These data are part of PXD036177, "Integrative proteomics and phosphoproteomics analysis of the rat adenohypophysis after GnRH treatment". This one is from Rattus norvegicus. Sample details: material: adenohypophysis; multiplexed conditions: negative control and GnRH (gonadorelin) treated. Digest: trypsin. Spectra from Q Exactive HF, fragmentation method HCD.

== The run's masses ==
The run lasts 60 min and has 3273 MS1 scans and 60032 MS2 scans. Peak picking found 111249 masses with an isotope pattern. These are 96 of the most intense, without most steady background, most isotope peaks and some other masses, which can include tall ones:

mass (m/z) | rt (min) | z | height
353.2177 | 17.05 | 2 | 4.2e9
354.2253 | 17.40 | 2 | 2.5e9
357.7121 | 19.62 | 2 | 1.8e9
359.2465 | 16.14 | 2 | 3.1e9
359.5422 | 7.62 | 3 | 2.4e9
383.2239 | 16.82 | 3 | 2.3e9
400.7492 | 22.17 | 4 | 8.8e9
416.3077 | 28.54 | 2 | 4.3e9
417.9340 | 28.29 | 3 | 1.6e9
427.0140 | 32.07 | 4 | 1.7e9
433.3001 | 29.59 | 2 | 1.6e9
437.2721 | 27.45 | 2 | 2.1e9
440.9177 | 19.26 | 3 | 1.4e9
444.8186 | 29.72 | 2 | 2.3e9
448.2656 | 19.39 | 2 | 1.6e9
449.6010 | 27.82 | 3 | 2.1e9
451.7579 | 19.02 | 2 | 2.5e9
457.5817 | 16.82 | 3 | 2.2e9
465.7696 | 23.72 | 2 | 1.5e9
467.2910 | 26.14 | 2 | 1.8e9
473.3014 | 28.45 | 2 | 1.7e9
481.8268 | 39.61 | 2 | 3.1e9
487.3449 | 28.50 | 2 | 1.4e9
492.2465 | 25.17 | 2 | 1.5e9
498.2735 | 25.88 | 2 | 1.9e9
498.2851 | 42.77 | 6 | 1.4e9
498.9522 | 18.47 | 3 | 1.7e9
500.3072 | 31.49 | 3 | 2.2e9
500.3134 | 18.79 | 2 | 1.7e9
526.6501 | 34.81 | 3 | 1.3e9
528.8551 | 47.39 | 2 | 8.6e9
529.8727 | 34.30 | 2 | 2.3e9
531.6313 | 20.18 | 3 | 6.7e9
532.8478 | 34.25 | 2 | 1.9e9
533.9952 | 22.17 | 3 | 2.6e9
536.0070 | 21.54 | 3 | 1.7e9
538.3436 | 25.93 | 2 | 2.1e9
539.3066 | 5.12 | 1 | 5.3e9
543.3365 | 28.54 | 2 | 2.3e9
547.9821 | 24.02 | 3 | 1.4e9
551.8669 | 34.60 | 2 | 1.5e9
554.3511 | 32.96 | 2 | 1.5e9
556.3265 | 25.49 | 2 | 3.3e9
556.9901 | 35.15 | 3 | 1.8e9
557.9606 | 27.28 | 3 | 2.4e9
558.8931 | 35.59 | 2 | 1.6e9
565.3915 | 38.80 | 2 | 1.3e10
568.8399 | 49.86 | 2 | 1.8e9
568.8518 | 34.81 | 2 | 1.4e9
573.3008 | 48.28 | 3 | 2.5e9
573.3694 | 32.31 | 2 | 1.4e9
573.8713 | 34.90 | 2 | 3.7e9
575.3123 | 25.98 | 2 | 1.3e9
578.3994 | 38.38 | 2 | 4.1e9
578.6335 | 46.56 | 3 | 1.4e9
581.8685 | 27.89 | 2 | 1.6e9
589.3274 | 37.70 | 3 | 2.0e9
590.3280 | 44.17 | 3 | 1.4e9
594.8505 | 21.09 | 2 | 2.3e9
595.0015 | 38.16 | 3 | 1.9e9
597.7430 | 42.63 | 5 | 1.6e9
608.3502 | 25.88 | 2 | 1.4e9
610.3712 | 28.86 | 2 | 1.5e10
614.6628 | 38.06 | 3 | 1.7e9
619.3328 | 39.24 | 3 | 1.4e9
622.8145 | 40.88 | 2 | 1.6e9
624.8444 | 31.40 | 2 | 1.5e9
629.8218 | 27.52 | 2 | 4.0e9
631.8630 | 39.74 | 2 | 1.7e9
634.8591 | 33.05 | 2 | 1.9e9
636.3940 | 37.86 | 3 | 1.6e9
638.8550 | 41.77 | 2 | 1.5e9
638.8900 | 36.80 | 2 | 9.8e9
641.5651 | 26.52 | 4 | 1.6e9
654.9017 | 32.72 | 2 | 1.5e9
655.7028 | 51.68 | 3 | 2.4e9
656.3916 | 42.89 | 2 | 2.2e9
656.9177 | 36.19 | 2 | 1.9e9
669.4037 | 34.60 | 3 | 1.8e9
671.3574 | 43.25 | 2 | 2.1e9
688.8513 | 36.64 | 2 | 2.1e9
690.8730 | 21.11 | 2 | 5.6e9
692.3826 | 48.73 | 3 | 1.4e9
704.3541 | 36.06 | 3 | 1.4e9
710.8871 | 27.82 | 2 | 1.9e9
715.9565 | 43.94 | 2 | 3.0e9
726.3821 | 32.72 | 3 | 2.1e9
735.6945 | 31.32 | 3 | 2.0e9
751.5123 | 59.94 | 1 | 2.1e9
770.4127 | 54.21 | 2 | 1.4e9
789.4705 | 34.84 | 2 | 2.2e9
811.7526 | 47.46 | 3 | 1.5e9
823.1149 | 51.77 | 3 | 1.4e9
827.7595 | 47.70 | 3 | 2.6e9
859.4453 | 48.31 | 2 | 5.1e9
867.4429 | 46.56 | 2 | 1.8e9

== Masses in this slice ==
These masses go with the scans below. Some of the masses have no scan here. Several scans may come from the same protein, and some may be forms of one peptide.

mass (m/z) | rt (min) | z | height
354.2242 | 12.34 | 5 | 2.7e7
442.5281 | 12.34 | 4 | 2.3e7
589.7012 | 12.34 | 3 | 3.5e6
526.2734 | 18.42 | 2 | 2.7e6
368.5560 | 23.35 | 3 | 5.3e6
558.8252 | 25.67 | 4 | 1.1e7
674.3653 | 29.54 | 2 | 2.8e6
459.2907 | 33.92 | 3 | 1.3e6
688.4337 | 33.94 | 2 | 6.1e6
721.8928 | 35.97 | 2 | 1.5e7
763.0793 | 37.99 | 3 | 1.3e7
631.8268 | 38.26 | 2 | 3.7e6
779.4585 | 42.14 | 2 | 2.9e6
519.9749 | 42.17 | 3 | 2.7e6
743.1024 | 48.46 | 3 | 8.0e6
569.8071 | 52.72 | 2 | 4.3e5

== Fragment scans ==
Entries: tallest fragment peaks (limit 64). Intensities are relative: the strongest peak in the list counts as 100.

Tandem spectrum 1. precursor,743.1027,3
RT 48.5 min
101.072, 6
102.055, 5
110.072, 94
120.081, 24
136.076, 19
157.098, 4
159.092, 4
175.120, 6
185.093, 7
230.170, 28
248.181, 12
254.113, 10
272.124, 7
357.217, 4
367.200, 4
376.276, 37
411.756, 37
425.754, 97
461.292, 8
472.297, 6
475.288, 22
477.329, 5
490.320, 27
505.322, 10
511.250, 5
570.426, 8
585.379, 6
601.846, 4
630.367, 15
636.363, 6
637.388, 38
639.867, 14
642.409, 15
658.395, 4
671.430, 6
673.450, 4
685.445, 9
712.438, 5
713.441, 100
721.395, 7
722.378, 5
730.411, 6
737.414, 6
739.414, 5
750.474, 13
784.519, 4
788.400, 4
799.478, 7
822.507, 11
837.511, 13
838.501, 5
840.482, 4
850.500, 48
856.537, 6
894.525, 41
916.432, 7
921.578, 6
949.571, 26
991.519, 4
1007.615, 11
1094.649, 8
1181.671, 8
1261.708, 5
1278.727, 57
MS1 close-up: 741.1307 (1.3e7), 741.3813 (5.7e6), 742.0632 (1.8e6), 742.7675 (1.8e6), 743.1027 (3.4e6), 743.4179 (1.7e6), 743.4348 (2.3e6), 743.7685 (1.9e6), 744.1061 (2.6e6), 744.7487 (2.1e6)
Peak labels: 102.055 -> imm E, 110.072 -> imm H, 120.081 -> imm F, 157.098 -> PS-CO internal, 185.093 -> PS internal, 230.170 -> intact tag, 254.113 -> PSS-H2O internal, 272.124 -> PSS internal, 376.276 -> y(1), 425.754 -> b(6) 2+, 472.297 -> b(2), 475.288 -> b(7) 2+, 490.320 -> y(2), 585.379 -> b(3), 601.846 -> b(10)-H2O 2+, 637.388 -> y(3), 639.867 -> y(10) 2+, 642.409 -> b(4), 685.445 -> a(5), 713.441 -> b(5), 730.411 -> b(13)-H2O 2+, 739.414 -> b(13) 2+, 750.474 -> y(4), 822.507 -> a(6), 837.511 -> y(5), 850.500 -> b(6), 894.525 -> y(6), 921.578 -> a(7), 949.571 -> b(7), 1007.615 -> y(7), 1094.649 -> y(8), 1181.671 -> y(9), 1261.708 -> y(10)-NH3, 1278.727 -> y(10)
Likeliest peptide: [+229.1629]-ELLGAHVPSSLGSLFNK[+229.1629]
Est. probability: 99%
Protein: Armadillo repeat-containing X-linked protein 3 (Armcx3, Q5XID7)

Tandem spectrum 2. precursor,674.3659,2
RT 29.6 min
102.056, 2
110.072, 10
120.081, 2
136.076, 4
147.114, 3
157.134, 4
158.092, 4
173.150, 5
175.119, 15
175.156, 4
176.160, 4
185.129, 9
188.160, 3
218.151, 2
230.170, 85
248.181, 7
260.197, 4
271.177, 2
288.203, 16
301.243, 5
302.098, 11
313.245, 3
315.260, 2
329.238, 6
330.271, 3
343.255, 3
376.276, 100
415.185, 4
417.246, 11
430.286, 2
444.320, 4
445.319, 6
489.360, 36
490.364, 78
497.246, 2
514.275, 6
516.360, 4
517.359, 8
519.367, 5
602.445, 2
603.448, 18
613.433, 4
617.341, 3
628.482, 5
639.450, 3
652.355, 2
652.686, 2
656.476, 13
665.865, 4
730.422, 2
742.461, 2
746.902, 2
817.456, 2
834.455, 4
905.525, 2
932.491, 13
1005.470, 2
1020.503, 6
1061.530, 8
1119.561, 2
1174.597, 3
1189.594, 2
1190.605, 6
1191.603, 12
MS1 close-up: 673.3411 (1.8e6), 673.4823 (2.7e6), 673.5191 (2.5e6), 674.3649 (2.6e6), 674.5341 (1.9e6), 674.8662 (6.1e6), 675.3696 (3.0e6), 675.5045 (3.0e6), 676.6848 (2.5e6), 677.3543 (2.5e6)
Peak labels: 102.056 -> imm E, 120.081 -> imm F, 158.092 -> y(1)-NH3, 175.119 -> y(1), 230.170 -> intact tag, 315.260 -> a(1), 343.255 -> b(1), 430.286 -> b(2), 497.246 -> y(5)-NH3, 514.275 -> y(5), 834.455 -> b(5), 1005.470 -> y(9)
Likeliest peptide: [+229.1629]-LSFQEPGGQR
Est. probability: 55%
Protein: 2'-5'-oligoadenylate synthase-like protein 1 (Oasl, G3V645), if the peptide is right

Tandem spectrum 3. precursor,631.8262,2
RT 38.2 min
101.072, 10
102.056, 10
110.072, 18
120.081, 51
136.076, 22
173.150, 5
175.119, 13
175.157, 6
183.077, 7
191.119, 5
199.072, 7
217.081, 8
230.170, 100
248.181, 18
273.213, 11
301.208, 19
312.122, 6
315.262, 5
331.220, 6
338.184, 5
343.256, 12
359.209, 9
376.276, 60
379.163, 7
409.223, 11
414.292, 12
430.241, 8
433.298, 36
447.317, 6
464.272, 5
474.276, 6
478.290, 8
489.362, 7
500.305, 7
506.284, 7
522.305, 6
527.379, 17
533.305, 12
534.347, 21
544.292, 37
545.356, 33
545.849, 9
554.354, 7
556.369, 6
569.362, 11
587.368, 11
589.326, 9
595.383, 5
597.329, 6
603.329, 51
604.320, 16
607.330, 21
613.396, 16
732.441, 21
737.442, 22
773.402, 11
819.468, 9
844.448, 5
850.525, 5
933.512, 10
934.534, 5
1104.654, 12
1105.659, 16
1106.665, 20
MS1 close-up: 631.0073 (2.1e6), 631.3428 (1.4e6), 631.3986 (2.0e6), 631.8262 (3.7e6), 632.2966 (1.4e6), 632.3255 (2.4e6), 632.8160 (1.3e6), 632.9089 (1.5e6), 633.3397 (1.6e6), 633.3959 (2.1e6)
Peak labels: 102.056 -> imm E, 136.076 -> imm Y, 175.119 -> y(1), 183.077 -> b(2)-H2O, 312.122 -> b(3)-H2O, 338.184 -> y(2), 409.223 -> y(3), 522.305 -> y(4), 732.441 -> y(6), 819.468 -> y(7), 933.512 -> y(8)
Likeliest peptide: [+42.0106]-ASENSPLLAYR
Est. probability: 90%
Protein: Solute carrier family 12 member 9 (Slc12a9, Q66HR0)

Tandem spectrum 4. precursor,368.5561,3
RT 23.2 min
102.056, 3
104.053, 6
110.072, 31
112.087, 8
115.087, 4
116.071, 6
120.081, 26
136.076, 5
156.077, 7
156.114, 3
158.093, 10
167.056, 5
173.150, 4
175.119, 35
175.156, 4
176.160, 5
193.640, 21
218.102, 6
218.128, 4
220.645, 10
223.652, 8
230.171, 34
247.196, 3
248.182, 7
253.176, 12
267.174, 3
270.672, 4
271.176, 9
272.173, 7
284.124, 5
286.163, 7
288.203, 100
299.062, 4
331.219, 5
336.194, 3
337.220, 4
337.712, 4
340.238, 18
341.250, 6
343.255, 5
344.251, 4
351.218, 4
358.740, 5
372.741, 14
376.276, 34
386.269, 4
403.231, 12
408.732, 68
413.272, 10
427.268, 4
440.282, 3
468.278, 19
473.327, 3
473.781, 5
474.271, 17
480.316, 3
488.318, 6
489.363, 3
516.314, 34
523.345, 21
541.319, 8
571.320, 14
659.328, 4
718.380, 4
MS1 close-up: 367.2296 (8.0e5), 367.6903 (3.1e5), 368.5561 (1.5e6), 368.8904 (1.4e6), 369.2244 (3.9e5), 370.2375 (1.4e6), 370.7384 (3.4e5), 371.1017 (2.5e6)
Peak labels: 112.087 -> imm R-NH3, 120.081 -> imm F, 158.093 -> y(1)-NH3, 175.119 -> y(1), 193.640 -> b(1) 2+, 230.171 -> intact tag, 267.174 -> b(2) 2+, 271.176 -> y(2)-NH3, 284.124 -> PAD internal, 286.163 -> y(5) 2+, 288.203 -> y(2), 351.218 -> b(4) 2+, 386.269 -> b(1), 403.231 -> y(3), 408.732 -> b(5) 2+, 474.271 -> y(4), 516.314 -> b(2)-NH3, 571.320 -> y(5)
Likeliest peptide: [+229.1629]-RFPADLR
Est. probability: 99%
Protein: Unconventional myosin-XVIIIa (Myo18a, D3ZFD0)

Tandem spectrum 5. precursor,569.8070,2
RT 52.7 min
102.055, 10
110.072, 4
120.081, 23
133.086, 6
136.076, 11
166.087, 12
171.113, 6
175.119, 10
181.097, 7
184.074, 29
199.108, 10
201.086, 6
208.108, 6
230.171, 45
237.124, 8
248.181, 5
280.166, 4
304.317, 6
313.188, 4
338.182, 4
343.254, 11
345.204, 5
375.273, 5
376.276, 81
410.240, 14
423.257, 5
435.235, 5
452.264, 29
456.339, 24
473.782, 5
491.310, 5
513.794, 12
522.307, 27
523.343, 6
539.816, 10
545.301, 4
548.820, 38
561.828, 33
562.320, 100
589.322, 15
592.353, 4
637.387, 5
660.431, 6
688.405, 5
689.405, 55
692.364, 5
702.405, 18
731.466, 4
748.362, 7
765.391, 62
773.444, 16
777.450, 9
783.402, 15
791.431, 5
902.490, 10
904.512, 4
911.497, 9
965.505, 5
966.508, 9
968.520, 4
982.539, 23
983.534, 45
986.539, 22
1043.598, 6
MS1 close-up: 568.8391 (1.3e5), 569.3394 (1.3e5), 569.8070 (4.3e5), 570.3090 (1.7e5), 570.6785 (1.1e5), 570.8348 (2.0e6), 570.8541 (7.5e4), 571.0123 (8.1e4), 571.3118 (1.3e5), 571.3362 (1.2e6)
Peak labels: 102.055 -> imm E, 120.081 -> imm F, 166.087 -> y(1), 230.171 -> intact tag, 237.124 -> y(2), 589.322 -> b(3), 702.405 -> b(4), 773.444 -> b(5), 902.490 -> b(6)
Likeliest peptide: [+229.1629]-DMLLAEAF
Est. probability: 85%
Protein: Unconventional myosin-XVIIIa (Myo18a, D3ZFD0)

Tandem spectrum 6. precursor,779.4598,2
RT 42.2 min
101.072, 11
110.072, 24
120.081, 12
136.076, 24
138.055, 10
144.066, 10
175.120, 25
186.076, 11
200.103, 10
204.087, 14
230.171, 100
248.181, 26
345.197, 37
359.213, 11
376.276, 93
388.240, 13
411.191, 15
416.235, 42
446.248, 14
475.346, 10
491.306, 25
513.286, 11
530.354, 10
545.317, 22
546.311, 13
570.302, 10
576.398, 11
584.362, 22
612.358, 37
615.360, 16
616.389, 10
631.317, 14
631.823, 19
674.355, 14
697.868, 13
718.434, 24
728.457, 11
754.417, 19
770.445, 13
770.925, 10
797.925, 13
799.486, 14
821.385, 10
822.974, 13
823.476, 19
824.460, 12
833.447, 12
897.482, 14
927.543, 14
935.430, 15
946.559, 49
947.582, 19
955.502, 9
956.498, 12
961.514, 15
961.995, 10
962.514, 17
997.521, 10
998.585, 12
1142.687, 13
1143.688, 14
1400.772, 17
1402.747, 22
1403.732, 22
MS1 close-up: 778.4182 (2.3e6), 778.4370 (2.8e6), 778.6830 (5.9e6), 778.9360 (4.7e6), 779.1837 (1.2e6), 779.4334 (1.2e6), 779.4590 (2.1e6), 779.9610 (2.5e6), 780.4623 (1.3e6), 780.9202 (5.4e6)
Peak labels: 230.171 -> intact tag, 345.197 -> b(1), 376.276 -> y(1), 388.240 -> a(2), 416.235 -> b(2), 475.346 -> y(2), 513.286 -> b(3), 576.398 -> y(3), 584.362 -> a(4), 612.358 -> b(4), 770.445 -> p-H2O 2+, 946.559 -> y(6), 1142.687 -> y(8), 1143.688 -> y(8) isotope
Likeliest peptide: [+229.1629]-DAPVPSWTVK[+229.1629]
Est. probability: 99%
Protein: 2'-5'-oligoadenylate synthase-like protein 1 (Oasl, G3V645)

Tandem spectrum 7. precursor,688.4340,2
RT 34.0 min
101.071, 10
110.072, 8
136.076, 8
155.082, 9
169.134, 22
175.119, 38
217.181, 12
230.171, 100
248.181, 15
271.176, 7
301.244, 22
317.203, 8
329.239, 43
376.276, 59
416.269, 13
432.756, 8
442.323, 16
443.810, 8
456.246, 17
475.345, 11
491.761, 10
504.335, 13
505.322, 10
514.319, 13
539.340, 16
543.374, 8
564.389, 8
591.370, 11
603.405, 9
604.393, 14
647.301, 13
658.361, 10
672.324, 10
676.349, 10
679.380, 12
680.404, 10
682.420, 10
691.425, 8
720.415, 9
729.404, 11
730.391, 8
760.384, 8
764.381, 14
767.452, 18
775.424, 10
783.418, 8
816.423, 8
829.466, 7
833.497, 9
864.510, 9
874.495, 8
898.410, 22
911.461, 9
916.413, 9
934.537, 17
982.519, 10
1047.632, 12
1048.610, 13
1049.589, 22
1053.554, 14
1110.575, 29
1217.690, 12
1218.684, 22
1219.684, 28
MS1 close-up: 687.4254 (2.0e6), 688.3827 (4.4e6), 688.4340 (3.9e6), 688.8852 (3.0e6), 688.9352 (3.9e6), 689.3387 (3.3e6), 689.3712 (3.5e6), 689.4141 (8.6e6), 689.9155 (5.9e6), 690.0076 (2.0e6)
Peak labels: 101.071 -> imm Q, 230.171 -> intact tag, 301.244 -> a(1), 329.239 -> b(1), 376.276 -> y(1), 442.323 -> b(2), 504.335 -> y(2), 543.374 -> b(3), 591.370 -> y(3), 720.415 -> y(4), 833.497 -> y(5), 934.537 -> y(6), 1047.632 -> y(7)
Likeliest peptide: [+229.1629]-VITIESQK[+229.1629]
Est. probability: 99%
Protein: [histone H3]-lysine(4) N-methyltransferase (Setd1a, A0A0G2K6T6)

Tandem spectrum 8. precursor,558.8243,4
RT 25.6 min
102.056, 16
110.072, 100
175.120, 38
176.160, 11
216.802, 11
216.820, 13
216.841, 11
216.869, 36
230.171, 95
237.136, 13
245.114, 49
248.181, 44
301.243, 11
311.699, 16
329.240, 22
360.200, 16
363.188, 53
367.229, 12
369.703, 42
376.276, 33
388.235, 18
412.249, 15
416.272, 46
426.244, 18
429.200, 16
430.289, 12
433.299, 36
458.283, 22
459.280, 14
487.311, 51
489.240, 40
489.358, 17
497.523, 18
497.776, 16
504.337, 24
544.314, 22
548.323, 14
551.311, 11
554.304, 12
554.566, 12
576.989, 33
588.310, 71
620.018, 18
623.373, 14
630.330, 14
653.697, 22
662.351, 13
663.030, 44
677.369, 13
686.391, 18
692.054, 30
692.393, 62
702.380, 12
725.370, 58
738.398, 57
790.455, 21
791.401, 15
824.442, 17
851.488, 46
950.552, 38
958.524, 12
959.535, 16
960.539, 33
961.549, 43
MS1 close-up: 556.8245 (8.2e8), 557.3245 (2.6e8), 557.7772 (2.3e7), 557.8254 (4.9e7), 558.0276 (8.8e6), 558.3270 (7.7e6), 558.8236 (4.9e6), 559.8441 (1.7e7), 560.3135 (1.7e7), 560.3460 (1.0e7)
Peak labels: 102.056 -> imm E, 230.171 -> intact tag, 376.276 -> y(1), 487.311 -> y(2)-NH3, 504.337 -> y(2), 554.566 -> p-NH3 4+, 576.989 -> b(10) 3+, 702.380 -> y(9) 2+
Likeliest peptide: [+229.1629]-IK[+229.1629]ELEQEREDQK[+229.1629]
Est. probability: 50%
Could also be: [+229.1629]-PMVK[+229.1629]K[+229.1629]VEEDEAGGR (confidence 5%)
Protein: Survival of motor neuron-related-splicing factor 30 (Smndc1, Q4QQU6), if the peptide is right

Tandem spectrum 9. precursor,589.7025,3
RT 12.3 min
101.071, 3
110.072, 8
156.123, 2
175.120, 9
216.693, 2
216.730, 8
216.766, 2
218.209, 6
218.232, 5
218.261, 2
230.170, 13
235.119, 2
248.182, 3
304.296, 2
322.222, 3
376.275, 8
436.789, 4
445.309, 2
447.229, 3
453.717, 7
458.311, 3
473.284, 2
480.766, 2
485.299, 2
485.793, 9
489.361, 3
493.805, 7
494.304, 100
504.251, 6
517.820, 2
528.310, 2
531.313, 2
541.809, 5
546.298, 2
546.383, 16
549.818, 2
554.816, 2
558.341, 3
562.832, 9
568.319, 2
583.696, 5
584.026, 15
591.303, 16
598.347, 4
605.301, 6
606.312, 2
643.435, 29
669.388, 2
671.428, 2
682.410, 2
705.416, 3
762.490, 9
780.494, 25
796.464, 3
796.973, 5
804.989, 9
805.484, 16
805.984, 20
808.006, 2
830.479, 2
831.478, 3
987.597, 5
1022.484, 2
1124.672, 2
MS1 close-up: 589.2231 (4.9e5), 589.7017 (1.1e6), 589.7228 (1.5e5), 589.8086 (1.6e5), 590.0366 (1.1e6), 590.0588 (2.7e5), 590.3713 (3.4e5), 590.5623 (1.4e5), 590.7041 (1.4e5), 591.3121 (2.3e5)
Peak labels: 110.072 -> imm H, 230.170 -> intact tag, 235.119 -> HP internal, 322.222 -> y(4) 2+, 376.275 -> y(1), 436.789 -> b(3) 2+, 485.299 -> b(4)-H2O 2+, 485.793 -> b(4)-NH3 2+, 489.361 -> y(2), 494.304 -> b(4) 2+, 546.383 -> y(3), 562.832 -> b(5) 2+, 583.696 -> p-H2O 3+, 584.026 -> p-NH3 3+, 643.435 -> y(4), 682.410 -> y(8)-H2O 2+, 780.494 -> y(5), 987.597 -> b(4), 1124.672 -> b(5)
Likeliest peptide: [+229.1629]-RK[+229.1629]EDHPGIK[+229.1629]
Est. probability: 99%
Protein: Glutathione S-transferase omega-1 (Gsto1, Q9Z339)

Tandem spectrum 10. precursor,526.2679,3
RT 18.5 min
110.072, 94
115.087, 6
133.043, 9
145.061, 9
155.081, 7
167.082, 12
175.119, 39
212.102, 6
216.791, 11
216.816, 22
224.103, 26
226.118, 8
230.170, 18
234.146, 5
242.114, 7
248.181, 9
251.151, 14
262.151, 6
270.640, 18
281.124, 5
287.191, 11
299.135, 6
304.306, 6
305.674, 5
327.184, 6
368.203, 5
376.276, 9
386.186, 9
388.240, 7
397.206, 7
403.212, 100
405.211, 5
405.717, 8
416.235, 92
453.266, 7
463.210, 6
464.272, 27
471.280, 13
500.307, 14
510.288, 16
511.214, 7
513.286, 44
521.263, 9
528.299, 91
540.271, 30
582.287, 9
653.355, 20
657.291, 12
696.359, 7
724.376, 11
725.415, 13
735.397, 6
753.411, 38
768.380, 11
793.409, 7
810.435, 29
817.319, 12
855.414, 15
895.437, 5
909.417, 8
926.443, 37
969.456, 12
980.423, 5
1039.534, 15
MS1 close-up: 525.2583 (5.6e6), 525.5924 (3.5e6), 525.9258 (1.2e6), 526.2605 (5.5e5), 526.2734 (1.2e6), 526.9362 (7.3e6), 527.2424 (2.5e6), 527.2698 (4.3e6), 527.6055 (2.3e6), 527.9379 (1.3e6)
Peak labels: none made
Likeliest peptide: unidentified

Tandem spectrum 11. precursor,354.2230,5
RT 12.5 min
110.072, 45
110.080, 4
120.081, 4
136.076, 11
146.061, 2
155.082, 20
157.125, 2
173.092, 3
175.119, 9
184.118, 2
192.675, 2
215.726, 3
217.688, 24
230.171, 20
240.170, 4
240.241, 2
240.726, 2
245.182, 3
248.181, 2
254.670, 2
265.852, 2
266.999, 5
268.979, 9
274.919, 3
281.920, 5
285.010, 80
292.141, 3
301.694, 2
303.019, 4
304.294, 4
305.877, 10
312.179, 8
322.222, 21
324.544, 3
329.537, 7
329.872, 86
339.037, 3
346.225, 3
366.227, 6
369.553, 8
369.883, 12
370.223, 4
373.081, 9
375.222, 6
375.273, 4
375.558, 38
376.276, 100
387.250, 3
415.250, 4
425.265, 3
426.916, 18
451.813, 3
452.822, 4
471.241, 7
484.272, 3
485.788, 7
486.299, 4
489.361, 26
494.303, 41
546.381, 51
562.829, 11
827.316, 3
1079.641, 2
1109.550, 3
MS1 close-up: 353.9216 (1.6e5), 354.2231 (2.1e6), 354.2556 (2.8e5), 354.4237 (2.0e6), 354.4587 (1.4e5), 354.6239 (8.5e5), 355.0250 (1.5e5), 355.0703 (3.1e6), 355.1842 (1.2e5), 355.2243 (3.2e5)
Same neutral mass as scan 9, at another charge and at about the same time. Recurring here: scan 9's b(4) 2+, b(5) 2+, y(1), y(2), y(3) and y(4) 2+.
Peak labels: 110.072 -> imm H, 155.082 -> PG internal, 230.171 -> intact tag, 245.182 -> y(2) 2+, 292.141 -> HPG internal, 322.222 -> y(4) 2+, 329.872 -> b(4) 3+, 375.558 -> b(5) 3+, 376.276 -> y(1), 426.916 -> b(7) 3+, 485.788 -> b(4)-NH3 2+, 489.361 -> y(2), 494.303 -> b(4) 2+, 546.381 -> y(3), 562.829 -> b(5) 2+
Likeliest peptide: [+229.1629]-RK[+229.1629]EDHPGIK[+229.1629]
Est. probability: 90%
Protein: Glutathione S-transferase omega-1 (Gsto1, Q9Z339)

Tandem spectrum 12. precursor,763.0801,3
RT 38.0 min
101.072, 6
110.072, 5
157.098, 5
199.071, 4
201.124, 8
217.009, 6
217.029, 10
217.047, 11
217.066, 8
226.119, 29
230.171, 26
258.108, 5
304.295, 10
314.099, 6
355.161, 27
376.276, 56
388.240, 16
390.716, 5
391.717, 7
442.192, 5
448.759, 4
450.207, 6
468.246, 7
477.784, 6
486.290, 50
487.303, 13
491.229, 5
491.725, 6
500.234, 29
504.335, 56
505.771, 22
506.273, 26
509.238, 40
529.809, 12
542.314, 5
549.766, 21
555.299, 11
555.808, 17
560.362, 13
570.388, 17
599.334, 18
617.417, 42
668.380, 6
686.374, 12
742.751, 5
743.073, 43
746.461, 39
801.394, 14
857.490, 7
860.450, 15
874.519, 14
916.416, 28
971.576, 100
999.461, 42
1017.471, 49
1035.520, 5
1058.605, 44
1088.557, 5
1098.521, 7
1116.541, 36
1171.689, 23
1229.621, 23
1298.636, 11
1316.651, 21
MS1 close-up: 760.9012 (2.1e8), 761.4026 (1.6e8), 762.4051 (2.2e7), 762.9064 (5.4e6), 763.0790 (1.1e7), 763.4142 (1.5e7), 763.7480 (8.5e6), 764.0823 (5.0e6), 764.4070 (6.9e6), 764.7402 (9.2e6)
Peak labels: 101.072 -> imm Q, 201.124 -> TV internal, 226.119 -> PQ internal, 230.171 -> intact tag, 258.108 -> QE internal, 355.161 -> PQE internal, 376.276 -> y(1), 388.240 -> b(2), 442.192 -> SPQE internal, 468.246 -> PQEL internal, 486.290 -> y(6) 2+, 487.303 -> y(2)-NH3, 504.335 -> y(2), 529.809 -> y(7) 2+, 599.334 -> b(4), 617.417 -> y(3), 686.374 -> b(5), 746.461 -> y(4), 801.394 -> b(6), 857.490 -> y(5)-NH3, 874.519 -> y(5), 916.416 -> b(7), 971.576 -> y(6), 999.461 -> b(8)-H2O, 1017.471 -> b(8), 1058.605 -> y(7), 1098.521 -> b(9)-H2O, 1116.541 -> b(9), 1171.689 -> y(8), 1229.621 -> b(10), 1298.636 -> b(11)-H2O, 1316.651 -> b(11)
Likeliest peptide: [+229.1629]-ASPNSDDTVLSPQELQK[+229.1629]
Est. probability: 99%
Protein: Armadillo repeat-containing X-linked protein 3 (Armcx3, Q5XID7)

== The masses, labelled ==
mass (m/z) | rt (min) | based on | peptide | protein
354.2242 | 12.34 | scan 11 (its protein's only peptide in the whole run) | [+229.1629]-RK[+229.1629]EDHPGIK[+229.1629] | Gsto1 (rests on one peptide)
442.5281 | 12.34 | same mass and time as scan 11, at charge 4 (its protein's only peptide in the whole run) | [+229.1629]-RK[+229.1629]EDHPGIK[+229.1629] | Gsto1 (rests on one peptide)
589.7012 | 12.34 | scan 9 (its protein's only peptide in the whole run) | [+229.1629]-RK[+229.1629]EDHPGIK[+229.1629] | Gsto1 (rests on one peptide)
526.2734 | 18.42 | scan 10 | unknown | -
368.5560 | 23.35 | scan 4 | [+229.1629]-RFPADLR | Myo18a
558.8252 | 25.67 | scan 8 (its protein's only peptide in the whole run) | [+229.1629]-IK[+229.1629]ELEQEREDQK[+229.1629] (uncertain) | Smndc1, if the peptide is right (rests on one peptide)
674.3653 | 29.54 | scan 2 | [+229.1629]-LSFQEPGGQR (uncertain) | Oasl, if the peptide is right
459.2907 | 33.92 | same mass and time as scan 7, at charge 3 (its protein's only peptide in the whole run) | [+229.1629]-VITIESQK[+229.1629] | Setd1a (rests on one peptide)
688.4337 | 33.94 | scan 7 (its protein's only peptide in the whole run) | [+229.1629]-VITIESQK[+229.1629] | Setd1a (rests on one peptide)
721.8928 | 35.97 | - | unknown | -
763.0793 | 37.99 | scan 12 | [+229.1629]-ASPNSDDTVLSPQELQK[+229.1629] | Armcx3
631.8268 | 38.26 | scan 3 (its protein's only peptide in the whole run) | [+42.0106]-ASENSPLLAYR | Slc12a9 (rests on one peptide)
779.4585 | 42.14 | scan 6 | [+229.1629]-DAPVPSWTVK[+229.1629] | Oasl
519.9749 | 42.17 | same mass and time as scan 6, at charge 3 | [+229.1629]-DAPVPSWTVK[+229.1629] | Oasl
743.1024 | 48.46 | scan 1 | [+229.1629]-ELLGAHVPSSLGSLFNK[+229.1629] | Armcx3
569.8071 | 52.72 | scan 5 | [+229.1629]-DMLLAEAF | Myo18a

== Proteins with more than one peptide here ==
- Scans 1 and 12: 2 peptides of Armadillo repeat-containing X-linked protein 3 (Armcx3, Q5XID7). These scans cover residues 109-125 and 279-295 of its 379 residues.
- Scans 4 and 5: 2 peptides of Unconventional myosin-XVIIIa (Myo18a, D3ZFD0). These scans cover residues 200-206 and 1479-1486 of its 2044 residues.